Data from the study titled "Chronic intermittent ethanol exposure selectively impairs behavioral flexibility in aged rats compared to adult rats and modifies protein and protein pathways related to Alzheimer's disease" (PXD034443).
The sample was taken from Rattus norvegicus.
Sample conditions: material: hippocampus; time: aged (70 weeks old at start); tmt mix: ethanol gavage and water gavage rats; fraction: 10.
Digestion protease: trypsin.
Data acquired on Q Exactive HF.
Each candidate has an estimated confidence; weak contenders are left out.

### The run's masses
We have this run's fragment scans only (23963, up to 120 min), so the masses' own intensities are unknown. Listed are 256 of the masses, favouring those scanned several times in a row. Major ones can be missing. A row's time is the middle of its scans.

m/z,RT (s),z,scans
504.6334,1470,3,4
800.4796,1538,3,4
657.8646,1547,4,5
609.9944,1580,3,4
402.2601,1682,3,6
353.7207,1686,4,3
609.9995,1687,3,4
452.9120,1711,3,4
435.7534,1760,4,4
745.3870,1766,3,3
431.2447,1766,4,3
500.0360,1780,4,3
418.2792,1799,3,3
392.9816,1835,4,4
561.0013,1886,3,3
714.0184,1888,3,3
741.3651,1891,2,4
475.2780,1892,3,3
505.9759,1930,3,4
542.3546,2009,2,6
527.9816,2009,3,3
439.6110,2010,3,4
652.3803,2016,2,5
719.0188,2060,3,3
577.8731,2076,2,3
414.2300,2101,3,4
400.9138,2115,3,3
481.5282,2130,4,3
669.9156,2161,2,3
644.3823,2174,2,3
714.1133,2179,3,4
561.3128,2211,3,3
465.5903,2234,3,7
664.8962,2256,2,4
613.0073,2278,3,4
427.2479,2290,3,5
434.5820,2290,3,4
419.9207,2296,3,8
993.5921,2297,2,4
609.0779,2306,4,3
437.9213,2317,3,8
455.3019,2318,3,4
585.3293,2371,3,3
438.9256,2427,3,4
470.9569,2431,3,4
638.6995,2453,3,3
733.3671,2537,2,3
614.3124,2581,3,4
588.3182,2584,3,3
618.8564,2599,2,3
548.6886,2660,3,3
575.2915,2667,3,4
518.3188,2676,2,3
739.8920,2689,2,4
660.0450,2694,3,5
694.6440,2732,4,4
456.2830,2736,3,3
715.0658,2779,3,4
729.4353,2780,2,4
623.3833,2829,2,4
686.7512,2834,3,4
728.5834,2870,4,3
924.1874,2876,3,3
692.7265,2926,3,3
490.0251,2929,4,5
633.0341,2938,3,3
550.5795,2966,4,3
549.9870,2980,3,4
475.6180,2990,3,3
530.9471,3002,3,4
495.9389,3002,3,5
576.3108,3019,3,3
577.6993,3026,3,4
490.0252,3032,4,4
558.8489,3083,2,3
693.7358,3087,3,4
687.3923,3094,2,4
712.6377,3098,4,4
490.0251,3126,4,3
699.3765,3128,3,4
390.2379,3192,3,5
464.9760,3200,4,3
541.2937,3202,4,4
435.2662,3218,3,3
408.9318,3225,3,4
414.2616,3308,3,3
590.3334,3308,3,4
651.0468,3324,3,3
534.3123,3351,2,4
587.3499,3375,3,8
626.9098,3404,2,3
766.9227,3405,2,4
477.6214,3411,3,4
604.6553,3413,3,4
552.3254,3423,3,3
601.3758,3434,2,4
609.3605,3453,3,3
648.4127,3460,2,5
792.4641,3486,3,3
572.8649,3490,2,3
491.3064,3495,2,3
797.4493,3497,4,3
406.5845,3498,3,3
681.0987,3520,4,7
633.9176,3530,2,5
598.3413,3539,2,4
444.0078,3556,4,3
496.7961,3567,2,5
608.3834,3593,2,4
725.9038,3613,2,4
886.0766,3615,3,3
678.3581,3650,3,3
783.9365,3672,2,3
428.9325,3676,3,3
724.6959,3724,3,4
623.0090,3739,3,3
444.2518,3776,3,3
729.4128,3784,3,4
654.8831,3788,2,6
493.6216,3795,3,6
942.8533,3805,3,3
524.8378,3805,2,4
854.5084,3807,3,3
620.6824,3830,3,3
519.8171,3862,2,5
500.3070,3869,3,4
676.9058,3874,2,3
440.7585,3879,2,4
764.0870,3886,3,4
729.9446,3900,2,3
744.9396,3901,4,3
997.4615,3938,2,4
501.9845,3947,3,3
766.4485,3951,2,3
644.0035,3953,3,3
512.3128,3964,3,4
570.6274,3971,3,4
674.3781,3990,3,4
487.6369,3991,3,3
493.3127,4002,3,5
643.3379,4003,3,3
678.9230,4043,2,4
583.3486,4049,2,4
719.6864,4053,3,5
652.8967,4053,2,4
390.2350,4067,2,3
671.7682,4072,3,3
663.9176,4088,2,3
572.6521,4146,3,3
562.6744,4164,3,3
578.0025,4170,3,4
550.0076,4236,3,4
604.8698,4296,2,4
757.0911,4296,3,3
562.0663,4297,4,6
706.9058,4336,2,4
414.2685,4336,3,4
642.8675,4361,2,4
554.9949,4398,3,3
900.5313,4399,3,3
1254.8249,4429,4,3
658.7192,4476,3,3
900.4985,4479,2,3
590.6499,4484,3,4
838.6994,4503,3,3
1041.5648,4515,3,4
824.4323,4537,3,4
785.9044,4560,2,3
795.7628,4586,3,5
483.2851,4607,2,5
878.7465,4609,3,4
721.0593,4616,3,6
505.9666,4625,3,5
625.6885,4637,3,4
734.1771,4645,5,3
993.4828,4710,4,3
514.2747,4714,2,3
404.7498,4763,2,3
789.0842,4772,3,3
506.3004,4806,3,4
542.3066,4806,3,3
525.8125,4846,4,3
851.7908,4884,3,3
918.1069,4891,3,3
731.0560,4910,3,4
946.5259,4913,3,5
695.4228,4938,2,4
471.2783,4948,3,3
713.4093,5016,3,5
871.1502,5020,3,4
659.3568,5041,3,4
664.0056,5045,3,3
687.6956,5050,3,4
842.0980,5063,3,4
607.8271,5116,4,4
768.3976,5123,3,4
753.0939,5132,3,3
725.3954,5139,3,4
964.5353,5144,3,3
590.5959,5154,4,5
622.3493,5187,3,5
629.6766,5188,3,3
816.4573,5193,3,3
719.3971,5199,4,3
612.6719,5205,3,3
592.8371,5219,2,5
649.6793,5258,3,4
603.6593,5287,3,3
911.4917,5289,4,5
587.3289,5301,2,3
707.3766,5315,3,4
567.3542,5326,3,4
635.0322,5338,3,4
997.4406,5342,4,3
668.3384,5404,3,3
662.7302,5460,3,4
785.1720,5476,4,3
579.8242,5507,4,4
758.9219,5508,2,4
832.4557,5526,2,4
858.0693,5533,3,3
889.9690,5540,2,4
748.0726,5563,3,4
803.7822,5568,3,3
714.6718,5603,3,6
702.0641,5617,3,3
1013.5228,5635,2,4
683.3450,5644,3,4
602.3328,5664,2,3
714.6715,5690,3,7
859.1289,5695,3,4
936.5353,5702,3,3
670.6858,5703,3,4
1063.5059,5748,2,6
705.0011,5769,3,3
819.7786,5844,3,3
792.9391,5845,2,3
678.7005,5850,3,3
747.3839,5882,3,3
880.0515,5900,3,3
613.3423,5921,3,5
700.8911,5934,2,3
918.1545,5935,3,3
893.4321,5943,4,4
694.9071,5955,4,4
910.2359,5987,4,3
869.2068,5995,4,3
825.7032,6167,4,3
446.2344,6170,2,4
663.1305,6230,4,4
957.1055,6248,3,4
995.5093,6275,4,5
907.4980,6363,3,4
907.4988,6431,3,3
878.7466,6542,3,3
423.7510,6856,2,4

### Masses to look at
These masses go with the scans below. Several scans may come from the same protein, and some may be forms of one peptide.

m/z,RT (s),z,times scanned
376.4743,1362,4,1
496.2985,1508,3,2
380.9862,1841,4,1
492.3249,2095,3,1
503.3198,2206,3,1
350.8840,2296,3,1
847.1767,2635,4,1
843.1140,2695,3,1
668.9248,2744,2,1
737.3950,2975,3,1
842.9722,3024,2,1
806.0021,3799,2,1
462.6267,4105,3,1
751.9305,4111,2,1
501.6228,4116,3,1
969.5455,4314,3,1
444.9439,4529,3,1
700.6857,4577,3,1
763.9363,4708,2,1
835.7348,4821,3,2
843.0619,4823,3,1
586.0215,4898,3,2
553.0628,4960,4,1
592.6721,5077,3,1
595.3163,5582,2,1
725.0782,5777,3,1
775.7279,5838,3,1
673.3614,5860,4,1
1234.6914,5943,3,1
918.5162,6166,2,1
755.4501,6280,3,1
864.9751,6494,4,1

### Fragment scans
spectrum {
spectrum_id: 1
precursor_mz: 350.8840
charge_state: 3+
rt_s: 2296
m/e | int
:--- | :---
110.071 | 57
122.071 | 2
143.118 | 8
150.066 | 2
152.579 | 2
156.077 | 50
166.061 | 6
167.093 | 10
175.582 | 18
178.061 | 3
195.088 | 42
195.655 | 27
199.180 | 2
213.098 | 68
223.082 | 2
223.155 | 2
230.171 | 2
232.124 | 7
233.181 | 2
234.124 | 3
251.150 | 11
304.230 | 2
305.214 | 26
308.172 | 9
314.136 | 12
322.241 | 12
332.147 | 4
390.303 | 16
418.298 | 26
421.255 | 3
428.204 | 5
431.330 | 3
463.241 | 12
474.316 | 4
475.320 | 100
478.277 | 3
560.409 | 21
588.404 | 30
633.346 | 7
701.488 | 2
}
Best candidate: [+304.2071]-IGLIHGH (near certain)
Source protein: Vacuolar protein sorting-associated protein 29 (Vps29, B2RZ78)
Peak labels: {"110.071": "imm H", "156.077": "y1", "175.582": "y3²⁺", "195.088": "y2-H2O", "213.098": "y2", "223.155": "int(IH-CO)", "232.124": "y4²⁺", "251.150": "int(IH)", "305.214": "cleaved tag", "308.172": "int(IHG)", "332.147": "y3-H2O", "390.303": "a1", "418.298": "b1", "421.255": "int(GLIH)", "463.241": "y4", "475.320": "b2", "560.409": "a3", "588.404": "b3", "633.346": "y6", "701.488": "b4"}

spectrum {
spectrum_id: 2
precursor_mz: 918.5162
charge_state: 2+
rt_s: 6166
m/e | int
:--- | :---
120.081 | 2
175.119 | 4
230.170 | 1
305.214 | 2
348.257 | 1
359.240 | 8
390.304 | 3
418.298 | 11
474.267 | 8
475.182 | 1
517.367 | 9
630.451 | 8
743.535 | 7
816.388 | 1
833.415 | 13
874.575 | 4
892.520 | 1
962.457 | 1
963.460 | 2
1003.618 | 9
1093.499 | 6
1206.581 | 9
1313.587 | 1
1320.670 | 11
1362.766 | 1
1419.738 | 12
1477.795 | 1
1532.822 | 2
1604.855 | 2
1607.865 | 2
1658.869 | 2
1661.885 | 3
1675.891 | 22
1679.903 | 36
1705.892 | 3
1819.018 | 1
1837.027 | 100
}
Best candidate: [+304.2071]-LVILMEPFDDALR (near certain)
Source protein: Long-chain-fatty-acid--CoA ligase 6 (Acsl6, P33124)
Peak labels: {"120.081": "imm F", "175.119": "y1", "305.214": "cleaved tag", "359.240": "y3", "390.304": "a1", "418.298": "b1", "474.267": "y4", "475.182": "int(PFDD)", "517.367": "b2", "630.451": "b3", "743.535": "b4", "816.388": "y7-NH3", "833.415": "y7", "874.575": "b5", "962.457": "y8", "1003.618": "b6", "1093.499": "y9", "1206.581": "y10", "1362.766": "b9", "1477.795": "b10"}

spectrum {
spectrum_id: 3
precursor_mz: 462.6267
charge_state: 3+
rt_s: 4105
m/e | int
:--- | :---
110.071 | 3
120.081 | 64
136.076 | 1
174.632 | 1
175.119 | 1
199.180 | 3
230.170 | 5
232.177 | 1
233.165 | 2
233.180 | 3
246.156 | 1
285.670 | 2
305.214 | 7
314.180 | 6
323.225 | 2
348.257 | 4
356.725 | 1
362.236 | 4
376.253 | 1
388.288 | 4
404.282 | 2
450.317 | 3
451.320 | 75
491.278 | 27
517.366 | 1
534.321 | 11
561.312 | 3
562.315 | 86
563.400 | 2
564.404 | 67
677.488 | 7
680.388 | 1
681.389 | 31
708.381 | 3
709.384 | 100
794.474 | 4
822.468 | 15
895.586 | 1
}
Best candidate: [+304.2071]-GEAFILK[+304.2071] (near certain)
Source protein: Alpha-1-macroglobulin (A1m, Q63041)
Peak labels: {"120.081": "imm F", "305.214": "cleaved tag", "362.236": "b1", "451.320": "y1", "491.278": "b2", "534.321": "a3", "562.315": "b3", "564.404": "y2", "677.488": "y3", "681.389": "a4", "709.384": "b4", "794.474": "a5", "822.468": "b5", "895.586": "y5"}

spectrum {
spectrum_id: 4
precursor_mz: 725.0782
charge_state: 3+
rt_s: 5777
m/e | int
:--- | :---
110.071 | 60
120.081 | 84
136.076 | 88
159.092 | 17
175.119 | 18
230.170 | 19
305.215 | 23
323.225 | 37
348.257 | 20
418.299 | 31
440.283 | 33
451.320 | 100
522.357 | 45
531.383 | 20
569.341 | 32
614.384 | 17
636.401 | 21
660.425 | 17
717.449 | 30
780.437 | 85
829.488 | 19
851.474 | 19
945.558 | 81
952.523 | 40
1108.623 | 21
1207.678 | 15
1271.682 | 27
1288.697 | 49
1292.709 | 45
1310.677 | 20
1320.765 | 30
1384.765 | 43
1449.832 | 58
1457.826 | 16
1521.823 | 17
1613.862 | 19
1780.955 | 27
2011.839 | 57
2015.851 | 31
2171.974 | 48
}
Best candidate: [+304.2071]-LLEGLDYLTAPNPPSIR (near certain)
Source protein: RING-type E3 ubiquitin transferase (Mid2, A0A0G2JWJ3)
Peak labels: {"136.076": "imm Y", "175.119": "y1", "305.215": "cleaved tag", "418.299": "b1", "531.383": "b2", "569.341": "y5", "660.425": "b3", "717.449": "b4", "780.437": "y7", "851.474": "y8", "945.558": "b6", "952.523": "y9", "1108.623": "b7"}

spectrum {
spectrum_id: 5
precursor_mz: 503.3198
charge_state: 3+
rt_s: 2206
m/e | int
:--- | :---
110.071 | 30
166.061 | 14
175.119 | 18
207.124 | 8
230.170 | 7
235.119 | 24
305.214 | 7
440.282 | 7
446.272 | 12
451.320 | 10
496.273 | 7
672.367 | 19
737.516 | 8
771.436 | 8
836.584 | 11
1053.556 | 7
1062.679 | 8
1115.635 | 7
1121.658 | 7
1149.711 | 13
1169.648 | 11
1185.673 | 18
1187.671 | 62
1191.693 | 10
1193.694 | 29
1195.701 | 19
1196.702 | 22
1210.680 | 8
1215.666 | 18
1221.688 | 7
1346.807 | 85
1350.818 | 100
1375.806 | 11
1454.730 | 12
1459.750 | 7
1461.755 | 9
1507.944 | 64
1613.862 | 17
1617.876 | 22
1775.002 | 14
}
Best candidate: [+304.2071]-K[+304.2071]VPESLAR (very likely)
Source protein: Leucine rich adaptor protein 1-like (Lurap1l, Q5BJW5)
Peak labels: {"175.119": "y1", "305.214": "cleaved tag", "446.272": "y4", "672.367": "y6", "737.516": "b1", "771.436": "y7", "836.584": "b2", "1062.679": "b4", "1149.711": "b5", "1507.944": "precursor"}

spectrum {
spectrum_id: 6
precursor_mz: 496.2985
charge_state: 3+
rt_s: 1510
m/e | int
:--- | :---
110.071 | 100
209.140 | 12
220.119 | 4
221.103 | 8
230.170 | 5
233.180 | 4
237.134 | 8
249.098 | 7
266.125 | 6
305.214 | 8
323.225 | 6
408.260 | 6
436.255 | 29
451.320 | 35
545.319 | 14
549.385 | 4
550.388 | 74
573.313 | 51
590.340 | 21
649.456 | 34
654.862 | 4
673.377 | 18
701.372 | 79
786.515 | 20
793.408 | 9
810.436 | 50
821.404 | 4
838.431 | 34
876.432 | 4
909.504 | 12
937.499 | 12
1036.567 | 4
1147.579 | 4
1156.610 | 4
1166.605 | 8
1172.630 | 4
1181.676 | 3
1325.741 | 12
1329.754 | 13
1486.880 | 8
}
Best candidate: [+304.2071]-MHQHVVK[+304.2071] (near certain)
Source protein: Type 1 phosphatidylinositol 4,5-bisphosphate 4-phosphatase (Pip4p1, Q5PPM8)
Peak labels: {"110.071": "imm H", "209.140": "int(HV-CO)", "237.134": "int(HV)", "266.125": "int(HQ)", "305.214": "cleaved tag", "408.260": "a1", "436.255": "b1", "451.320": "y1", "545.319": "a2", "550.388": "y2", "573.313": "b2", "649.456": "y3", "673.377": "a3", "701.372": "b3", "786.515": "y4", "810.436": "a4", "821.404": "b4-NH3", "838.431": "b4", "909.504": "a5", "937.499": "b5", "1036.567": "b6", "1486.880": "precursor"}

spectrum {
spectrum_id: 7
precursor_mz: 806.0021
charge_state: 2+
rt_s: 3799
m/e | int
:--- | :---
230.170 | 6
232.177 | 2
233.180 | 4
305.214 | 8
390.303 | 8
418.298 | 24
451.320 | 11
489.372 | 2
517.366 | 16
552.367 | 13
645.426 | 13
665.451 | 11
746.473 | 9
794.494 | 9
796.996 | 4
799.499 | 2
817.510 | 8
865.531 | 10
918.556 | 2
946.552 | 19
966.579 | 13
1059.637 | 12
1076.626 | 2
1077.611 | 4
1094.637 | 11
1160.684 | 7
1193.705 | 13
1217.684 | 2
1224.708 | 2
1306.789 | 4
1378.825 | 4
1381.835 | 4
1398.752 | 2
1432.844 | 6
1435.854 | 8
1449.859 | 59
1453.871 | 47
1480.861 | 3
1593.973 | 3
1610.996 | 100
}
Best candidate: [+304.2071]-LVQTAELTK[+304.2071] (near certain)
Source protein: Glia maturation factor beta (Gmfb, Q63228)
Peak labels: {"305.214": "cleaved tag", "390.303": "a1", "418.298": "b1", "451.320": "y1", "489.372": "a2", "517.366": "b2", "552.367": "y2", "645.426": "b3", "665.451": "y3", "746.473": "b4", "794.494": "y4", "796.996": "precursor-H2O²⁺", "799.499": "b5-H2O", "817.510": "b5", "865.531": "y5", "918.556": "a6", "946.552": "b6", "966.579": "y6", "1059.637": "b7", "1076.626": "y7-H2O", "1077.611": "y7-NH3", "1094.637": "y7", "1160.684": "b8", "1193.705": "y8", "1610.996": "precursor"}

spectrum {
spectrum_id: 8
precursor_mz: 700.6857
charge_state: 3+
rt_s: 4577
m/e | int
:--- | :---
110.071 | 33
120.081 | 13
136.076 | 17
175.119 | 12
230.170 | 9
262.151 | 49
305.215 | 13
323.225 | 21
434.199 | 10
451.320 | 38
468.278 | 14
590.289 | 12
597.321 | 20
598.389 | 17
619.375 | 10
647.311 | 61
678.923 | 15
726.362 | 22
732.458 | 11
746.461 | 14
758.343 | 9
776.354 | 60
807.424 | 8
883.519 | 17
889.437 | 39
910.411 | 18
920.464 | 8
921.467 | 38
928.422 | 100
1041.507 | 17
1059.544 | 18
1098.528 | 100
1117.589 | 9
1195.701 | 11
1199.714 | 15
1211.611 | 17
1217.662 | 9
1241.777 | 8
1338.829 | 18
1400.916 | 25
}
Best candidate: [+304.2071]-YEESDLGLLEGGVGDSR (near certain)
Source protein: Actin-histidine N-methyltransferase (Setd3, G3V6U9)
Peak labels: {"136.076": "imm Y", "175.119": "y1", "262.151": "y2", "305.215": "cleaved tag", "434.199": "y4", "468.278": "b1", "590.289": "y6", "597.321": "b2", "647.311": "y7", "726.362": "b3", "758.343": "y8-H2O", "776.354": "y8", "889.437": "y9", "910.411": "b5-H2O", "928.422": "b5", "1041.507": "b6", "1059.544": "y11", "1098.528": "b7", "1211.611": "b8"}

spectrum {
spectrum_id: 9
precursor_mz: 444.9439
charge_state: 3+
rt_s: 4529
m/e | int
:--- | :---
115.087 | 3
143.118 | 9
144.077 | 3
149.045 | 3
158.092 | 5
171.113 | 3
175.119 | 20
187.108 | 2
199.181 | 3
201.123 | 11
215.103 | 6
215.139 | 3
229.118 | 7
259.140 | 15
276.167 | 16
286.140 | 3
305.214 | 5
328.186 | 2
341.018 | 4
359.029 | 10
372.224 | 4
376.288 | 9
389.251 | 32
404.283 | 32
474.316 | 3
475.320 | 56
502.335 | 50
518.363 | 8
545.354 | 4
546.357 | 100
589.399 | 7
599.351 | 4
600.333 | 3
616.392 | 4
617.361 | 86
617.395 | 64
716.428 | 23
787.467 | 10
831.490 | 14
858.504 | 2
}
Best candidate: [+304.2071]-VAAAVDLITR (near certain)
Source protein: Fatty acid synthase (Fasn, P12785)
Peak labels: {"143.118": "int(AV-CO)", "158.092": "y1-NH3", "171.113": "int(AV)", "175.119": "y1", "187.108": "int(VD-CO)", "201.123": "int(DL-CO)", "215.103": "int(VD)", "215.139": "int(IT)", "229.118": "int(DL)", "259.140": "y2-NH3", "276.167": "y2", "286.140": "int(AVD)", "305.214": "cleaved tag", "328.186": "int(VDL)", "372.224": "y3-NH3", "376.288": "a1", "389.251": "y3", "404.283": "b1", "475.320": "b2", "502.335": "y4", "518.363": "a3", "546.357": "b3", "589.399": "a4", "599.351": "y5-H2O", "600.333": "y5-NH3", "617.361": "y5", "617.395": "b4", "716.428": "y6", "787.467": "y7", "831.490": "b6", "858.504": "y8"}

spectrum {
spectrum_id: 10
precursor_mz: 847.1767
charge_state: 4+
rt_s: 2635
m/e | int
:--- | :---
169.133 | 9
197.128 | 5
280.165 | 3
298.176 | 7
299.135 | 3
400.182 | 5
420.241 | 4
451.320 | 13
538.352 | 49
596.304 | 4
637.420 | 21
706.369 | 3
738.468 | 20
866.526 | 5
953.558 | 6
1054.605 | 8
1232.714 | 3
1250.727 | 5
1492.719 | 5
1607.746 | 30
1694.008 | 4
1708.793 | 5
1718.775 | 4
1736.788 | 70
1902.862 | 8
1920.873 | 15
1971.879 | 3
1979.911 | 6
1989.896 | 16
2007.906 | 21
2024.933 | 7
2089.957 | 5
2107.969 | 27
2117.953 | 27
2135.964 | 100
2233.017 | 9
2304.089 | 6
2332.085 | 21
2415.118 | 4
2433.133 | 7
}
Best candidate: [+304.2071]-DAQSLSEDRGEDEPSSQPVTSQTVSK[+304.2071] (near certain)
Source protein: Torsin-1A-interacting protein 1 (Tor1aip1, Q5PQX1)
Peak labels: {"169.133": "int(PV-CO)", "197.128": "int(PV)", "280.165": "int(PVT-H2O)", "298.176": "int(PVT)", "400.182": "int(PSSQ)", "420.241": "b1", "451.320": "y1", "538.352": "y2", "596.304": "int(PSSQPV)", "637.420": "y3", "706.369": "b4", "738.468": "y4", "866.526": "y5", "953.558": "y6", "1054.605": "y7", "1232.714": "y9-H2O", "1250.727": "y9", "1492.719": "b11", "1607.746": "b12", "1708.793": "a13", "1718.775": "b13-H2O", "1736.788": "b13", "1902.862": "b15-H2O", "1920.873": "b15", "1979.911": "a16", "1989.896": "b16-H2O", "2007.906": "b16", "2107.969": "a17", "2117.953": "b17-H2O", "2135.964": "b17", "2233.017": "b18", "2304.089": "a19", "2332.085": "b19", "2415.118": "b20-H2O", "2433.133": "b20"}

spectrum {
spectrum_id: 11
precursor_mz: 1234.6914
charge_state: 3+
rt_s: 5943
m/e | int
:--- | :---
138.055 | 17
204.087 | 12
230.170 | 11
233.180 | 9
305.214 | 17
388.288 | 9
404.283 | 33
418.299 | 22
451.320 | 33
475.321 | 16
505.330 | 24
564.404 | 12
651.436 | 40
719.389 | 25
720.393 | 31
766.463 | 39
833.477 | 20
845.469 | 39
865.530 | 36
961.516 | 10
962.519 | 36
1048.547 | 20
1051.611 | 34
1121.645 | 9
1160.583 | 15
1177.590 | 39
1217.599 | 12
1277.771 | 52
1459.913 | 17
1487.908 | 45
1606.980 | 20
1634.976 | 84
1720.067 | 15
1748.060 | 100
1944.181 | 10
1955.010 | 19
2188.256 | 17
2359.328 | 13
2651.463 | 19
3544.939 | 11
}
Best candidate: [+304.2071]-LSPQDK[+304.2071]PIFLPVEDTSFQWVDSLK[+304.2071] (near certain)
Source protein: Fatty acid synthase (Fasn, P12785)
Peak labels: {"305.214": "cleaved tag", "418.299": "b1", "451.320": "y1", "505.330": "b2", "564.404": "y2", "651.436": "y3", "766.463": "y4", "845.469": "b5", "865.530": "y5", "1051.611": "y6", "1277.771": "b6", "1459.913": "a8", "1487.908": "b8", "1606.980": "a9", "1634.976": "b9", "1720.067": "a10", "1748.060": "b10", "1944.181": "b12", "1955.010": "y14", "2188.256": "b14", "2651.463": "b18"}

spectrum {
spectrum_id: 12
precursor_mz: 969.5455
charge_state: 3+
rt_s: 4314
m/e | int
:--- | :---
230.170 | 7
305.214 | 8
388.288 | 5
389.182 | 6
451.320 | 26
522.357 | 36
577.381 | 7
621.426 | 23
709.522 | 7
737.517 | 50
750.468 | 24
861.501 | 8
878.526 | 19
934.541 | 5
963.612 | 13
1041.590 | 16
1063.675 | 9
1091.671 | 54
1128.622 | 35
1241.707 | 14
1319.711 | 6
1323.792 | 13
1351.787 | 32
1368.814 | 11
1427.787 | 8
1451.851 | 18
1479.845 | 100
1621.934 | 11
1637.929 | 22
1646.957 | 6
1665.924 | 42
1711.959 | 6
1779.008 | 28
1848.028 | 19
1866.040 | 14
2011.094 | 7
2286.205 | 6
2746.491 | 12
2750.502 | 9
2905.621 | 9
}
Best candidate: [+304.2071]-K[+304.2071]PEQPYQWLSYQEVAK[+304.2071] (near certain)
Source protein: Long-chain-fatty-acid--CoA ligase 6 (Acsl6, P33124)
Peak labels: {"305.214": "cleaved tag", "389.182": "int(QPY)", "451.320": "y1", "522.357": "y2", "621.426": "y3", "709.522": "a1", "737.517": "b1", "750.468": "y4", "861.501": "y5-NH3", "878.526": "y5", "963.612": "b3", "1041.590": "y6", "1063.675": "a4", "1091.671": "b4", "1128.622": "y7", "1241.707": "y8", "1323.792": "a6", "1351.787": "b6", "1427.787": "y9", "1451.851": "a7", "1479.845": "b7", "1637.929": "a8", "1665.924": "b8", "1779.008": "b9", "1848.028": "b10-H2O", "1866.040": "b10", "2011.094": "b11-H2O", "2286.205": "b13"}

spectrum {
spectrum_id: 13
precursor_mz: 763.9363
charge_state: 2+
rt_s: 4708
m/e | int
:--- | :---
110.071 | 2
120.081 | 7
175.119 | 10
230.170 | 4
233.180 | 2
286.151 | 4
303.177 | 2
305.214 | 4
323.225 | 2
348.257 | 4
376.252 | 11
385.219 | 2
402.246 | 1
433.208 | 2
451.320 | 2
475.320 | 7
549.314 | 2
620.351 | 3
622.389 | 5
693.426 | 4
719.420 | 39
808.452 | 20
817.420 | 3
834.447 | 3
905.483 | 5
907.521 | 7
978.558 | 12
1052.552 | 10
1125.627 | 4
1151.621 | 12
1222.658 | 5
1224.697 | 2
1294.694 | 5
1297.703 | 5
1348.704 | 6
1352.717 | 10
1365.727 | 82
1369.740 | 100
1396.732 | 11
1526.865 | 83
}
Best candidate: [+304.2071]-AVFADVAFVQR (near certain)
Source protein: Threonine synthase-like 2 (Thnsl2, Q5M7T9)
Peak labels: {"120.081": "imm F", "175.119": "y1", "286.151": "y2-NH3", "303.177": "y2", "305.214": "cleaved tag", "348.257": "a1", "376.252": "b1", "385.219": "y3-NH3", "402.246": "y3", "433.208": "int(VFAD)", "475.320": "b2", "549.314": "y4", "620.351": "y5", "622.389": "b3", "693.426": "b4", "719.420": "y6", "808.452": "b5", "817.420": "y7-NH3", "834.447": "y7", "905.483": "y8", "907.521": "b6", "978.558": "b7", "1052.552": "y9", "1125.627": "b8", "1151.621": "y10", "1224.697": "b9", "1526.865": "precursor"}

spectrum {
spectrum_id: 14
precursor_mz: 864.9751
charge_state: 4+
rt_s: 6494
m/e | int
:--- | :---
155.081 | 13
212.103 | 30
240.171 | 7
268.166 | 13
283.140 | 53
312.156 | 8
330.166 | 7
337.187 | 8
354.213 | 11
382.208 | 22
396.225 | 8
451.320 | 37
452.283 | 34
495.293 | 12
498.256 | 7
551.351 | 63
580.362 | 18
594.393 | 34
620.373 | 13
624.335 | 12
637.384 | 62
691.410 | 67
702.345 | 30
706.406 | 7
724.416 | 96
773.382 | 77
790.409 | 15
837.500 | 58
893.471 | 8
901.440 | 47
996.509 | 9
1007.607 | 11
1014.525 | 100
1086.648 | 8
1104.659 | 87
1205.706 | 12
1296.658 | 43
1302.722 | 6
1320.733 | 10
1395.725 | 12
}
Best candidate: [+304.2071]-FVC[+47.9847]AQLPNAVLESISVIDTPGILSGEK[+304.2071] (very likely)
Source protein: EH domain-containing protein 3 (Ehd3, Q8R491)
Peak labels: {"155.081": "int(PG)", "212.103": "int(PN)", "268.166": "int(PGI)", "283.140": "int(PNA)", "312.156": "int(LES-H2O)", "330.166": "int(LES)", "382.208": "int(PNAV)", "396.225": "int(LPNA)", "451.320": "y1", "452.283": "b1", "495.293": "int(PNAVL)", "551.351": "b2", "580.362": "y2", "624.335": "int(PNAVLE)", "637.384": "y3", "702.345": "b3", "706.406": "y4-H2O", "724.416": "y4", "773.382": "b4", "837.500": "y5", "901.440": "b5", "996.509": "b6-H2O", "1007.607": "y7", "1014.525": "b6", "1086.648": "y8-H2O", "1104.659": "y8", "1205.706": "y9", "1296.658": "b9", "1302.722": "y10-H2O", "1320.733": "y10", "1395.725": "b10"}

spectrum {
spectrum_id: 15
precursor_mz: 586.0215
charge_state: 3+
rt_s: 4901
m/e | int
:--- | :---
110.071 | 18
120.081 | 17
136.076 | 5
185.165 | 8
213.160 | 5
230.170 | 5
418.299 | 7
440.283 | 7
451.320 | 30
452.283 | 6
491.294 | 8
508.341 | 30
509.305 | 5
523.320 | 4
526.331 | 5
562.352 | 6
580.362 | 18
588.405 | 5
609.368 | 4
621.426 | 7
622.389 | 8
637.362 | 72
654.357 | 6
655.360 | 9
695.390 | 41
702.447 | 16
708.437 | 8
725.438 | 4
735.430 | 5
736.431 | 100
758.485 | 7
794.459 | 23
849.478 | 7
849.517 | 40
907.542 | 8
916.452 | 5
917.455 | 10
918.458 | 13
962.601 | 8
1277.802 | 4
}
Best candidate: [+304.2071]-FGQVLLVDEK[+304.2071] (near certain)
Source protein: Alpha-1-macroglobulin (A1m, Q63041)
Peak labels: {"120.081": "imm F", "185.165": "int(VL-CO)", "213.160": "int(VL)", "451.320": "y1", "452.283": "b1", "491.294": "b2-H2O", "509.305": "b2", "562.352": "y2-H2O", "580.362": "y2", "609.368": "a3", "637.362": "b3", "695.390": "y3", "708.437": "a4", "736.431": "b4", "794.459": "y4", "849.517": "b5", "907.542": "y5", "962.601": "b6"}

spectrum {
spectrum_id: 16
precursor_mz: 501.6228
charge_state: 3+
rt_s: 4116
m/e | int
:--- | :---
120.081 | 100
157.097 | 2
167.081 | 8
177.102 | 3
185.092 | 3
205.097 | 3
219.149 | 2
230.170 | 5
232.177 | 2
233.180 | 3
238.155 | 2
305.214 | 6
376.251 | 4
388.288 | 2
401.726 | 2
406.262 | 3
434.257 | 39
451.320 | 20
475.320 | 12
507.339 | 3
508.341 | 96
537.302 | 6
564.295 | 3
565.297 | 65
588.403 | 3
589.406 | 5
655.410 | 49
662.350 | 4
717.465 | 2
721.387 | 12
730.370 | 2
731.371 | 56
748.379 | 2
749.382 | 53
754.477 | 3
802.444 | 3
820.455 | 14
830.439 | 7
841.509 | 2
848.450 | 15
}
Best candidate: [+304.2071]-EMPSVFGK[+304.2071] (near certain)
Source protein: EH domain-containing protein 3 (Ehd3, Q8R491) (or a close relative)
Peak labels: {"120.081": "imm F", "157.097": "int(PS-CO)", "167.081": "int(PS-H2O)", "177.102": "int(FG-CO)", "185.092": "int(PS)", "205.097": "int(FG)", "305.214": "cleaved tag", "406.262": "a1", "434.257": "b1", "451.320": "y1", "508.341": "y2", "537.302": "a2", "565.297": "b2", "655.410": "y3", "662.350": "b3", "721.387": "a4", "731.371": "b4-H2O", "749.382": "b4", "754.477": "y4", "820.455": "a5", "830.439": "b5-H2O", "841.509": "y5", "848.450": "b5"}

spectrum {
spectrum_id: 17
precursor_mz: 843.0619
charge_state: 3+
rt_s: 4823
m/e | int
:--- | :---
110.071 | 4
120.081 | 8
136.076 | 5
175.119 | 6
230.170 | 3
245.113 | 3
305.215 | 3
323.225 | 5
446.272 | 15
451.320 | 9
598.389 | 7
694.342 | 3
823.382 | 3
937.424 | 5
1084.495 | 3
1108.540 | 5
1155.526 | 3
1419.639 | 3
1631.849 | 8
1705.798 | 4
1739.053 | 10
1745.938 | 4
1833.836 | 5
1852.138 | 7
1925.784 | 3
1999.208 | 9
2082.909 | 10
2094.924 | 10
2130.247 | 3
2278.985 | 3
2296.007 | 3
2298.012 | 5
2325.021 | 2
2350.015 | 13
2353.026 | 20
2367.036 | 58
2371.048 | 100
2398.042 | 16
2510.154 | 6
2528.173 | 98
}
Best candidate: [+304.2071]-EMEENFALEAANYQDTIGR and a sodium ion in place of a proton (+21.982 Da), position not fixed by the fragments (likely)
Source protein: Vimentin (Vim, P31000), if the peptide is right
Peak labels: {"120.081": "imm F", "136.076": "imm Y", "175.119": "y1", "305.215": "cleaved tag", "446.272": "y4", "694.342": "b3", "823.382": "b4", "937.424": "b5", "1084.495": "b6", "1108.540": "y10", "1155.526": "b7", "1419.639": "b9", "1833.836": "y16"}

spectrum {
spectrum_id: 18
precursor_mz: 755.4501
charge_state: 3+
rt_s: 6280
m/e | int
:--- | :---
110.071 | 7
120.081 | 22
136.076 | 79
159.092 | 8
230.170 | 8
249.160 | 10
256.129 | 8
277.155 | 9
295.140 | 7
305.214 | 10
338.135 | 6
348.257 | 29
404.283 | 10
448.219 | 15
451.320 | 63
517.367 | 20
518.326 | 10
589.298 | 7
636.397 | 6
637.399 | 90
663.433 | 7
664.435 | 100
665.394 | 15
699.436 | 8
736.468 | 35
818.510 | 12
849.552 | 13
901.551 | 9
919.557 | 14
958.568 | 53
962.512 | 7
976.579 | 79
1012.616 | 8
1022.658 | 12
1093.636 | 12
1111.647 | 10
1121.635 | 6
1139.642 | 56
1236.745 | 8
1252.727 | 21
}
Best candidate: [+304.2071]-VLFPGTGYLYLVWK[+304.2071] (near certain)
Source protein: Fatty acid synthase (Fasn, P12785)
Peak labels: {"120.081": "imm F", "136.076": "imm Y", "159.092": "imm W", "249.160": "int(YL-CO)", "256.129": "int(PGT)", "277.155": "int(YL)", "305.214": "cleaved tag", "404.283": "b1", "451.320": "y1", "517.367": "b2", "589.298": "int(PGTGYL)", "637.399": "y2", "664.435": "b3", "736.468": "y3", "818.510": "b5", "849.552": "y4", "901.551": "b6-H2O", "919.557": "b6", "958.568": "b7-H2O", "976.579": "b7", "1012.616": "y5", "1111.647": "a8", "1121.635": "b8-H2O", "1139.642": "b8", "1252.727": "b9"}

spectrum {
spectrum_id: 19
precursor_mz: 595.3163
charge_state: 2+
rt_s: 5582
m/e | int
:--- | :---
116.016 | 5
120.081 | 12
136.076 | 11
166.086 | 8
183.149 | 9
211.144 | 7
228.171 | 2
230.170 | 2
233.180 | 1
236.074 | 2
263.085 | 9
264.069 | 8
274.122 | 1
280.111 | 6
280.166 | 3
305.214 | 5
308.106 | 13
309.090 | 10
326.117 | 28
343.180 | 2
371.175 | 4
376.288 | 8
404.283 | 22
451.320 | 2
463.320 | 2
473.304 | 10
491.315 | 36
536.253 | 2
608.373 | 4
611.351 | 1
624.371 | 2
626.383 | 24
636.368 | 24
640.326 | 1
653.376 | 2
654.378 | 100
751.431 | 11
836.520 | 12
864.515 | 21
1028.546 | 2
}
Best candidate: [+304.2071]-VSYPLC[+57.0215]F (near certain)
Source protein: Glia maturation factor beta (Gmfb, Q63228) (or a close relative)
Peak labels: {"120.081": "imm F", "136.076": "imm Y", "166.086": "y1", "183.149": "int(PL-CO)", "211.144": "int(PL)", "274.122": "int(LC[+57.0215])", "305.214": "cleaved tag", "308.106": "y2-H2O", "326.117": "y2", "371.175": "int(PLC[+57.0215])", "376.288": "a1", "404.283": "b1", "463.320": "a2", "473.304": "b2-H2O", "491.315": "b2", "536.253": "y4", "626.383": "a3", "636.368": "b3-H2O", "654.378": "b3", "751.431": "b4", "836.520": "a5", "864.515": "b5"}

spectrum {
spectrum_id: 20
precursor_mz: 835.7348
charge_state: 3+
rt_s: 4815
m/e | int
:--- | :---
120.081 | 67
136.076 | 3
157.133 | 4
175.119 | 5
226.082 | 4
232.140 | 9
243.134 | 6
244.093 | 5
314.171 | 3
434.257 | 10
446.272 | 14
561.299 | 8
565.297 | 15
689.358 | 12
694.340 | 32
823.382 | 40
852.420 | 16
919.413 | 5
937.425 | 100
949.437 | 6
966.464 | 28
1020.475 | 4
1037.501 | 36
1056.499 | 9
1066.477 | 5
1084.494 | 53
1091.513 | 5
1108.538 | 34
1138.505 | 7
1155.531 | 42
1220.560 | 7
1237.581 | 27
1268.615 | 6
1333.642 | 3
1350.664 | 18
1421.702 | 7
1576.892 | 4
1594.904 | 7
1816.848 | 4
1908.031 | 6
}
Best candidate: [+304.2071]-EMEENFALEAANYQDTIGR (near certain)
Source protein: Vimentin (Vim, P31000)
Peak labels: {"120.081": "imm F", "136.076": "imm Y", "175.119": "y1", "226.082": "int(EN-H2O)", "232.140": "y2", "243.134": "int(LE)", "244.093": "int(EN)", "314.171": "int(ALE)", "434.257": "b1", "446.272": "y4", "561.299": "y5", "565.297": "b2", "689.358": "y6", "694.340": "b3", "823.382": "b4", "852.420": "y7", "919.413": "b5-H2O", "937.425": "b5", "949.437": "y8-NH3", "966.464": "y8", "1020.475": "y9-NH3", "1037.501": "y9", "1056.499": "a6", "1066.477": "b6-H2O", "1084.494": "b6", "1091.513": "y10-NH3", "1108.538": "y10", "1138.505": "b7-NH3", "1155.531": "b7", "1220.560": "y11-NH3", "1237.581": "y11", "1268.615": "b8", "1333.642": "y12-NH3", "1350.664": "y12", "1421.702": "y13", "1816.848": "b13"}

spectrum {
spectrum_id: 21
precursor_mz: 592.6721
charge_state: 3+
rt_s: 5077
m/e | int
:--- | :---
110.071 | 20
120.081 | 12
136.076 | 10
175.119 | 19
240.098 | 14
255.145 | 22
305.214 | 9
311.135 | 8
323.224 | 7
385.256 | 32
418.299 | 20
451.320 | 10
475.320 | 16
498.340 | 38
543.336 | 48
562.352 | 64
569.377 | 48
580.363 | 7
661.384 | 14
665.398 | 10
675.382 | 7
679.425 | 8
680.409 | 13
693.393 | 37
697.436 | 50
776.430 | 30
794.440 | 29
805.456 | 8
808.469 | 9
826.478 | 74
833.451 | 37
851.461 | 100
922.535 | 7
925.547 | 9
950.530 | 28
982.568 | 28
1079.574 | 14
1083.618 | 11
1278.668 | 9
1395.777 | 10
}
Best candidate: [+304.2071]-IGSMTGVEQALLPR (near certain)
Source protein: Anion exchange protein 2 (Slc4a2, P23347)
Peak labels: {"175.119": "y1", "255.145": "y2-NH3", "305.214": "cleaved tag", "385.256": "y3", "418.299": "b1", "475.320": "b2", "498.340": "y4", "562.352": "b3", "569.377": "y5", "665.398": "a4", "675.382": "b4-H2O", "680.409": "y6-NH3", "693.393": "b4", "697.436": "y6", "776.430": "b5-H2O", "794.440": "b5", "808.469": "y7-H2O", "826.478": "y7", "833.451": "b6-H2O", "851.461": "b6", "922.535": "a7", "925.547": "y8", "950.530": "b7", "982.568": "y9", "1079.574": "b8", "1083.618": "y10", "1278.668": "b10"}

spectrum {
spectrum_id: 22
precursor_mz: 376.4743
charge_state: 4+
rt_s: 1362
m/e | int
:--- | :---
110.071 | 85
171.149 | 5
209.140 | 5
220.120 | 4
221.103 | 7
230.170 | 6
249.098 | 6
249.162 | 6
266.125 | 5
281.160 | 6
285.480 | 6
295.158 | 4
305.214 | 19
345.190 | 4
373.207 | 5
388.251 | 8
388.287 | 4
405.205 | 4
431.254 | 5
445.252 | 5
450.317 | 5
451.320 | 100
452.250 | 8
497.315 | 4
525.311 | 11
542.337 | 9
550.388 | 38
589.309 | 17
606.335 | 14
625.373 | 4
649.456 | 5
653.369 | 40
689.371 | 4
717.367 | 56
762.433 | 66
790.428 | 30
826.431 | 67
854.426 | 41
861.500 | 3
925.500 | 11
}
Relative to scan 6, the neutral mass is about 15.99 Da heavier. Recurring here: scan 6's y1, y2 and y3. Shifted by that mass: that scan's b1 to 452.250, b2 to 589.309, b3 to 717.367, b4 to 854.426.
Best candidate: [+304.2071]-M[+15.9949]HQHVVK[+304.2071] (near certain)
Source protein: Type 1 phosphatidylinositol 4,5-bisphosphate 4-phosphatase (Pip4p1, Q5PPM8)
Peak labels: {"110.071": "imm H", "266.125": "int(HQ)", "285.480": "b4³⁺", "295.158": "b2²⁺", "305.214": "cleaved tag", "451.320": "y1", "452.250": "b1", "525.311": "b2-CH4SO", "550.388": "y2", "589.309": "b2", "649.456": "y3", "653.369": "b3-CH4SO", "689.371": "a3", "717.367": "b3", "790.428": "b4-CH4SO", "826.431": "a4", "854.426": "b4"}

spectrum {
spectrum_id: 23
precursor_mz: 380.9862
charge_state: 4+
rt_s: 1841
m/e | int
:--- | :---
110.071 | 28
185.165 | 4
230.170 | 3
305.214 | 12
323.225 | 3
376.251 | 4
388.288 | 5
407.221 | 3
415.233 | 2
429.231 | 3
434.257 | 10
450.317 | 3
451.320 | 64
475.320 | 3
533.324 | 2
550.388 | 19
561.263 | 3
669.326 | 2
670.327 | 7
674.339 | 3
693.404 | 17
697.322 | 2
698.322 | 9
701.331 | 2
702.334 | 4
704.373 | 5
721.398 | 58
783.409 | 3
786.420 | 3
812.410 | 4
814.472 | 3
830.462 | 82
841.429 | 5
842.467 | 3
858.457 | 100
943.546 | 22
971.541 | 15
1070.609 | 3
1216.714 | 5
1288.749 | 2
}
Best candidate: [+304.2071]-RMEHLVK[+304.2071] (near certain)
Source protein: A-kinase anchor protein 10, mitochondrial (Akap10, A0A8I6ABZ8)
Peak labels: {"110.071": "imm H", "305.214": "cleaved tag", "451.320": "y1", "550.388": "y2", "693.404": "a3", "704.373": "b3-NH3", "721.398": "b3", "830.462": "a4", "841.429": "b4-NH3", "858.457": "b4", "943.546": "a5", "971.541": "b5", "1070.609": "b6"}

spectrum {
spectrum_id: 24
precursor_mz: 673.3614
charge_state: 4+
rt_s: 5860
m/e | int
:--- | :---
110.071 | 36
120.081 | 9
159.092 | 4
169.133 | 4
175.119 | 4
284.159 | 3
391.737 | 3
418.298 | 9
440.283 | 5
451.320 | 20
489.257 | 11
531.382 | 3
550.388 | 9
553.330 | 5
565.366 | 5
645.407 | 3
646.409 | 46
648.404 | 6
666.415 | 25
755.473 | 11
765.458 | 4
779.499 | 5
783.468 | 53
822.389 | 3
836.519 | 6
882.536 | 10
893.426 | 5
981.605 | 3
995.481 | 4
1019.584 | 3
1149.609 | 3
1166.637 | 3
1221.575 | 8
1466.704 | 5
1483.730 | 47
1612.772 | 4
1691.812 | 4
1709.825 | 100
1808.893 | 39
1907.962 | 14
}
Best candidate: [+304.2071]-IFTLGNSEFPVSWDNEVK[+304.2071] (very likely)
Source protein: Actin-histidine N-methyltransferase (Setd3, G3V6U9)
Peak labels: {"120.081": "imm F", "159.092": "imm W", "418.298": "b1", "451.320": "y1", "550.388": "y2", "565.366": "b2", "648.404": "b3-H2O", "666.415": "b3", "779.499": "b4", "836.519": "b5", "1019.584": "b7-H2O", "1149.609": "b8-NH3", "1166.637": "b8"}

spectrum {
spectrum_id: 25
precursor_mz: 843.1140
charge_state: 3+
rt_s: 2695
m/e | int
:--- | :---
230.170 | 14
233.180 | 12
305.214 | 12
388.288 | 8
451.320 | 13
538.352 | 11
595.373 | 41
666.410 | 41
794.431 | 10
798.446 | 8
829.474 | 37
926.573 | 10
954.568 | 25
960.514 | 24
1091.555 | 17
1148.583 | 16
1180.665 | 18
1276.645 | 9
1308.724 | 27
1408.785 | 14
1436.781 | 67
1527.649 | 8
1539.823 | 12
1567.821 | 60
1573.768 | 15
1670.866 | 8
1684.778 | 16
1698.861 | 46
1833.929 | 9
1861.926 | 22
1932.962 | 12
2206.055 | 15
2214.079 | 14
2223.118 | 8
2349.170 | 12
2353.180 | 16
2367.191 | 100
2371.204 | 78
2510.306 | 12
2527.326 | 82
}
Best candidate: [+304.2071]-GC[+57.0215]K[+304.2071]PEQQMMYAGSK[+304.2071] (near certain)
Source protein: Glia maturation factor beta (Gmfb, Q63228) (or a close relative)
Peak labels: {"305.214": "cleaved tag", "451.320": "y1", "538.352": "y2", "595.373": "y3", "666.410": "y4", "829.474": "y5", "926.573": "a3", "954.568": "b3", "960.514": "y6", "1091.555": "y7", "1180.665": "b5", "1308.724": "b6", "1408.785": "a7", "1436.781": "b7", "1539.823": "a8", "1567.821": "b8", "1573.768": "y11", "1670.866": "a9", "1698.861": "b9", "1833.929": "a10", "1861.926": "b10", "1932.962": "b11", "2527.326": "precursor"}

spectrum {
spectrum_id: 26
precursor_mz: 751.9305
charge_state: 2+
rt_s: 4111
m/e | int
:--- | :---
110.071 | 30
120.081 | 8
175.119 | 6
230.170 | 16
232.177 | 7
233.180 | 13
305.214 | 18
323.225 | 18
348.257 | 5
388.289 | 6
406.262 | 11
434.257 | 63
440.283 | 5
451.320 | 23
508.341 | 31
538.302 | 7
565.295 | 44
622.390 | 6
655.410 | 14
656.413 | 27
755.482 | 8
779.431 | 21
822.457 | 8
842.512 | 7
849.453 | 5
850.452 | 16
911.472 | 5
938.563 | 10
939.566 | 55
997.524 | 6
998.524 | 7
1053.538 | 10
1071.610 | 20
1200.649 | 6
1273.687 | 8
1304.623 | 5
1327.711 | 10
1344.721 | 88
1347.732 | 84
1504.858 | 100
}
Same neutral mass as scan 16, at another charge and at about the same time. Shared peaks include scan 16's b1, b2, y1, y2 and y3.
Best candidate: [+304.2071]-EMPSVFGK[+304.2071] (near certain)
Source protein: EH domain-containing protein 3 (Ehd3, Q8R491) (or a close relative)
Peak labels: {"120.081": "imm F", "305.214": "cleaved tag", "406.262": "a1", "434.257": "b1", "451.320": "y1", "508.341": "y2", "565.295": "b2", "655.410": "y3", "938.563": "y6"}

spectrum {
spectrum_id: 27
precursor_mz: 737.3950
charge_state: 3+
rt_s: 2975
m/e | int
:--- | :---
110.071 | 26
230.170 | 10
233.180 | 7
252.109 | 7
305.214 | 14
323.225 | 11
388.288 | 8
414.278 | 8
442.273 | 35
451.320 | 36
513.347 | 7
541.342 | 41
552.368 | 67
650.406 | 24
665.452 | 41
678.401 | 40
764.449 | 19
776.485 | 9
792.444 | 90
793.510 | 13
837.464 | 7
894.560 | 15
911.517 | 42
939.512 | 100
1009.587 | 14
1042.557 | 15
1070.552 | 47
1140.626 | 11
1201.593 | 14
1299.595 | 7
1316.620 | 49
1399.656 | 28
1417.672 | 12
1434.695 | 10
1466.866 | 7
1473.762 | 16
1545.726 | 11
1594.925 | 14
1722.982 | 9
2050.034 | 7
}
Best candidate: [+304.2071]-HVHNFMMDTQLTK[+304.2071] (near certain)
Source protein: Small conductance calcium-activated potassium channel protein 3 (Kcnn3, P70605) (or a close relative)
Peak labels: {"110.071": "imm H", "252.109": "int(HN)", "305.214": "cleaved tag", "414.278": "a1", "442.273": "b1", "451.320": "y1", "513.347": "a2", "541.342": "b2", "552.368": "y2", "650.406": "a3", "665.452": "y3", "678.401": "b3", "764.449": "a4", "776.485": "y4-NH3", "792.444": "b4", "793.510": "y4", "894.560": "y5", "911.517": "a5", "939.512": "b5", "1009.587": "y6", "1042.557": "a6", "1070.552": "b6", "1140.626": "y7", "1201.593": "b7", "1299.595": "b8-NH3", "1316.620": "b8", "1399.656": "b9-H2O", "1417.672": "b9", "1545.726": "b10"}

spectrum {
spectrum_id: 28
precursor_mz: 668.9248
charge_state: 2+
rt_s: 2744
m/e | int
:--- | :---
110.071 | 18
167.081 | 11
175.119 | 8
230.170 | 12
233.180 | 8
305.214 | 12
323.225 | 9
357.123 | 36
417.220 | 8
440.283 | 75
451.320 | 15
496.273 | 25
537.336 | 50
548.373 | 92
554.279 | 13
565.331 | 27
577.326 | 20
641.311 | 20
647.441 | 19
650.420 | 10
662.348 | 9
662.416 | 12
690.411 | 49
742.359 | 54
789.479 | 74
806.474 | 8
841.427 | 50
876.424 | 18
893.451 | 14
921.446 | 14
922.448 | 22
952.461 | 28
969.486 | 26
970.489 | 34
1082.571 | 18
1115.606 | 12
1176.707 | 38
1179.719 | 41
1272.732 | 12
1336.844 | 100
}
Best candidate: [+304.2071]-GNTIVPK[+304.2071] (near certain)
Source protein: DOP1 leucine zipper like protein B (Dop1b, A0ABK0LFK5)
Peak labels: {"305.214": "cleaved tag", "451.320": "y1", "548.373": "y2", "577.326": "b3", "647.441": "y3", "662.416": "a4", "690.411": "b4", "789.479": "b5", "1336.844": "precursor"}

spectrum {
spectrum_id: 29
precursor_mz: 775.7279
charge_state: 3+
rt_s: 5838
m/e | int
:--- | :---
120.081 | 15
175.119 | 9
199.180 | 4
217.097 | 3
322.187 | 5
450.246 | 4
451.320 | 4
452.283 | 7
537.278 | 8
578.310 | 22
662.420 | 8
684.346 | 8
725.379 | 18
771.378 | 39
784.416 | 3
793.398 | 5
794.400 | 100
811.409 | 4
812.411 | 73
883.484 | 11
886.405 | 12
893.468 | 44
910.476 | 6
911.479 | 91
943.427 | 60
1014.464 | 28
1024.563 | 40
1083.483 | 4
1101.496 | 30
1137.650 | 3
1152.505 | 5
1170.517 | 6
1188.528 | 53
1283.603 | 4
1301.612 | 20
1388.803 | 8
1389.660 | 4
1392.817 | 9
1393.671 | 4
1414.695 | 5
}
Best candidate: [+304.2071]-GTDFSVLLSSAGDSFSQFR (near certain)
Source protein: Apoptosis, caspase activation inhibitor (Predicted), isoform CRA_a (Aven, A6HP55)
Peak labels: {"120.081": "imm F", "175.119": "y1", "322.187": "y2", "450.246": "y3", "537.278": "y4", "578.310": "b3", "684.346": "y5", "725.379": "b4", "771.378": "y6", "784.416": "a5", "794.400": "b5-H2O", "812.411": "b5", "883.484": "a6", "886.405": "y7", "893.468": "b6-H2O", "911.479": "b6", "943.427": "y8", "1014.464": "y9", "1024.563": "b7", "1083.483": "y10-H2O", "1101.496": "y10", "1137.650": "b8", "1170.517": "y11-H2O", "1188.528": "y11", "1283.603": "y12-H2O", "1301.612": "y12", "1414.695": "y13"}

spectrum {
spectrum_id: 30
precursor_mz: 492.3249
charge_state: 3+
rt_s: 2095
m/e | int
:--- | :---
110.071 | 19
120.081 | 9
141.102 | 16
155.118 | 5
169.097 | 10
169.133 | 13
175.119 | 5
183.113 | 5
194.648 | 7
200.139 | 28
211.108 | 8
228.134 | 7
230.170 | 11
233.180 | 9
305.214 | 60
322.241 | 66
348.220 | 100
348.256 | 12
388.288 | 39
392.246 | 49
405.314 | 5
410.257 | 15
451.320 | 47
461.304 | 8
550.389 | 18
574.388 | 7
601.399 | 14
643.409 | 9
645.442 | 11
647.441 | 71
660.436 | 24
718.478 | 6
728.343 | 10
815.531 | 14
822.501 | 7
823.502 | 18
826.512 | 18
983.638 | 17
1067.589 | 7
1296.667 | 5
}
Best candidate: NLK[+304.2071]PAPVK[+304.2071] (near certain)
Source protein: Alpha-1-macroglobulin (A1m, Q63041)
Peak labels: {"200.139": "a2", "211.108": "b2-NH3", "228.134": "b2", "305.214": "cleaved tag", "451.320": "y1", "550.389": "y2", "601.399": "int(K[+304.2071]PA)", "643.409": "b3-NH3", "647.441": "y3", "660.436": "b3", "718.478": "y4", "815.531": "y5"}

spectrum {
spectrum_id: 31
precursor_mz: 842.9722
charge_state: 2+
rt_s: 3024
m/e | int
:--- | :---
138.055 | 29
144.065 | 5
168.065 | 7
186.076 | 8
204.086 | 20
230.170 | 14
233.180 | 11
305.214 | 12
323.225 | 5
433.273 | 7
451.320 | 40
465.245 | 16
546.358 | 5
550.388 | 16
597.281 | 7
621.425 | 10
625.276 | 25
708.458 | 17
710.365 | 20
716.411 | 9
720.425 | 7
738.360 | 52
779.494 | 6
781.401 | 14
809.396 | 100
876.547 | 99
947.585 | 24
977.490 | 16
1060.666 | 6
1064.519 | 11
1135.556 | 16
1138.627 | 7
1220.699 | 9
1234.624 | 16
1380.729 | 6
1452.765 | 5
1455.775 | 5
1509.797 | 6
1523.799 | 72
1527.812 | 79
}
Best candidate: [+304.2071]-C[+57.0215]C[+57.0215]LAPASAVK[+304.2071] (near certain)
Source protein: Threonine synthase-like 2 (Thnsl2, Q5M7T9)
Peak labels: {"305.214": "cleaved tag", "451.320": "y1", "465.245": "b1", "550.388": "y2", "597.281": "a2", "621.425": "y3", "625.276": "b2", "708.458": "y4", "710.365": "a3", "738.360": "b3", "779.494": "y5", "781.401": "a4", "809.396": "b4", "876.547": "y6", "947.585": "y7", "977.490": "b6", "1060.666": "y8", "1064.519": "b7", "1135.556": "b8", "1220.699": "y9", "1234.624": "b9"}

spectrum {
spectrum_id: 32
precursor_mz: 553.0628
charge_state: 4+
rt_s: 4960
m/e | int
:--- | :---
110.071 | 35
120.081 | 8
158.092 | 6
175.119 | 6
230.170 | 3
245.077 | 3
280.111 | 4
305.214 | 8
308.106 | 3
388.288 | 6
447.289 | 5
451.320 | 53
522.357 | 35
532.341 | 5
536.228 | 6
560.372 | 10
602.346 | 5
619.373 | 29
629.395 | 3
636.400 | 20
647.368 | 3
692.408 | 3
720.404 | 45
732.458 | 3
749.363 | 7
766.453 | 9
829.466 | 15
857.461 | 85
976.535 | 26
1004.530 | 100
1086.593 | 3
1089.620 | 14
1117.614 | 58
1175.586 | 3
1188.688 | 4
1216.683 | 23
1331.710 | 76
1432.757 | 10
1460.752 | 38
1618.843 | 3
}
Best candidate: [+304.2071]-AALC[+57.0215]HFIVDELNAK[+304.2071] (near certain)
Source protein: Beta-soluble NSF attachment protein (Napb, P85969)
Peak labels: {"110.071": "imm H", "120.081": "imm F", "245.077": "int(DE)", "305.214": "cleaved tag", "447.289": "b2", "451.320": "y1", "522.357": "y2", "560.372": "b3", "619.373": "y3-NH3", "636.400": "y3", "692.408": "a4", "720.404": "b4", "732.458": "y4-NH3", "829.466": "a5", "857.461": "b5", "976.535": "y6-NH3", "1004.530": "b6", "1089.620": "a7", "1117.614": "b7", "1188.688": "y8-NH3", "1216.683": "b8", "1331.710": "b9", "1432.757": "a10", "1460.752": "b10"}

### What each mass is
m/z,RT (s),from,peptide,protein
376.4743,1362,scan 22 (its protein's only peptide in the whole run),[+304.2071]-M[+15.9949]HQHVVK[+304.2071],Pip4p1 (rests on one peptide)
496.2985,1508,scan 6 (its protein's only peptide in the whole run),[+304.2071]-MHQHVVK[+304.2071],Pip4p1 (rests on one peptide)
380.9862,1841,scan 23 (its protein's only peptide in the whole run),[+304.2071]-RMEHLVK[+304.2071],Akap10 (rests on one peptide)
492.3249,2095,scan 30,NLK[+304.2071]PAPVK[+304.2071],A1m
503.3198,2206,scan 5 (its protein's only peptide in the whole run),[+304.2071]-K[+304.2071]VPESLAR,Lurap1l (rests on one peptide)
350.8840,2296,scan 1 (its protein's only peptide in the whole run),[+304.2071]-IGLIHGH,Vps29 (rests on one peptide)
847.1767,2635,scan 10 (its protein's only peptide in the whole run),[+304.2071]-DAQSLSEDRGEDEPSSQPVTSQTVSK[+304.2071],Tor1aip1 (rests on one peptide)
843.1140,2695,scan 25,[+304.2071]-GC[+57.0215]K[+304.2071]PEQQMMYAGSK[+304.2071],Gmfb (or a close relative)
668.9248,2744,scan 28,[+304.2071]-GNTIVPK[+304.2071],Dop1b
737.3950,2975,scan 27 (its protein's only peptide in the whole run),[+304.2071]-HVHNFMMDTQLTK[+304.2071],Kcnn3 (or a close relative) (rests on one peptide)
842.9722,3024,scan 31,[+304.2071]-C[+57.0215]C[+57.0215]LAPASAVK[+304.2071],Thnsl2
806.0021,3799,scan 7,[+304.2071]-LVQTAELTK[+304.2071],Gmfb
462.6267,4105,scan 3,[+304.2071]-GEAFILK[+304.2071],A1m
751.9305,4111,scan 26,[+304.2071]-EMPSVFGK[+304.2071],Ehd3 (or a close relative)
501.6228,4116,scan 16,[+304.2071]-EMPSVFGK[+304.2071],Ehd3 (or a close relative)
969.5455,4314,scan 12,[+304.2071]-K[+304.2071]PEQPYQWLSYQEVAK[+304.2071],Acsl6
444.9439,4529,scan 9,[+304.2071]-VAAAVDLITR,Fasn
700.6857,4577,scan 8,[+304.2071]-YEESDLGLLEGGVGDSR,Setd3
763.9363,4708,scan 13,[+304.2071]-AVFADVAFVQR,Thnsl2
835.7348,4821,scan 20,[+304.2071]-EMEENFALEAANYQDTIGR,Vim
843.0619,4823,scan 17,"[+304.2071]-EMEENFALEAANYQDTIGR plus a sodium ion in place of a proton (+21.982 Da), site not determined (uncertain)","Vim, if the peptide is right"
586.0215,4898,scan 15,[+304.2071]-FGQVLLVDEK[+304.2071],A1m
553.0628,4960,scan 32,[+304.2071]-AALC[+57.0215]HFIVDELNAK[+304.2071],Napb
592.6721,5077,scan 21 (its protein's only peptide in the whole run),[+304.2071]-IGSMTGVEQALLPR,Slc4a2 (rests on one peptide)
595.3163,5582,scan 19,[+304.2071]-VSYPLC[+57.0215]F,Gmfb (or a close relative)
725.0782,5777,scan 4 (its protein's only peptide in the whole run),[+304.2071]-LLEGLDYLTAPNPPSIR,Mid2 (rests on one peptide)
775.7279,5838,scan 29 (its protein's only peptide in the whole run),[+304.2071]-GTDFSVLLSSAGDSFSQFR,Aven (rests on one peptide)
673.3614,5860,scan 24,[+304.2071]-IFTLGNSEFPVSWDNEVK[+304.2071],Setd3
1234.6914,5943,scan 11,[+304.2071]-LSPQDK[+304.2071]PIFLPVEDTSFQWVDSLK[+304.2071],Fasn
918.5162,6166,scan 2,[+304.2071]-LVILMEPFDDALR,Acsl6
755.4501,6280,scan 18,[+304.2071]-VLFPGTGYLYLVWK[+304.2071],Fasn
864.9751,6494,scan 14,[+304.2071]-FVC[+47.9847]AQLPNAVLESISVIDTPGILSGEK[+304.2071],Ehd3

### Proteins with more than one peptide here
- Scans 2 and 12: 2 peptides of Long-chain-fatty-acid--CoA ligase 6 (Acsl6, P33124). These scans cover residues 113-128 and 223-235 of its 697 residues.
- Scans 3, 15 and 30: 3 peptides of Alpha-1-macroglobulin (A1m, Q63041). These scans cover residues 365-374, 819-825 and 1465-1472 of its 1500 residues.
- Scans 7, 19 and 25: 3 peptides of Glia maturation factor beta (Gmfb, Q63228). These scans cover residues 82-88, 95-108 and 111-119 of its 142 residues. 2 of the peptides could also come from a close relative.
- Scans 8 and 24: 2 peptides of Actin-histidine N-methyltransferase (Setd3, G3V6U9). These scans cover residues 408-425 and 502-518 of its 596 residues.
- Scans 9, 11 and 18: 3 peptides of Fatty acid synthase (Fasn, P12785). These scans cover residues 884-897, 1400-1423 and 2391-2400 of its 2505 residues.
- Scans 13 and 31: 2 peptides of Threonine synthase-like 2 (Thnsl2, Q5M7T9). These scans cover residues 204-214 and 415-424 of its 485 residues.
- Scans 14, 16 and 26: 2 peptides of EH domain-containing protein 3 (Ehd3, Q8R491). These scans cover residues 136-162 and 317-324 of its 535 residues. 1 of the peptides could also come from a close relative.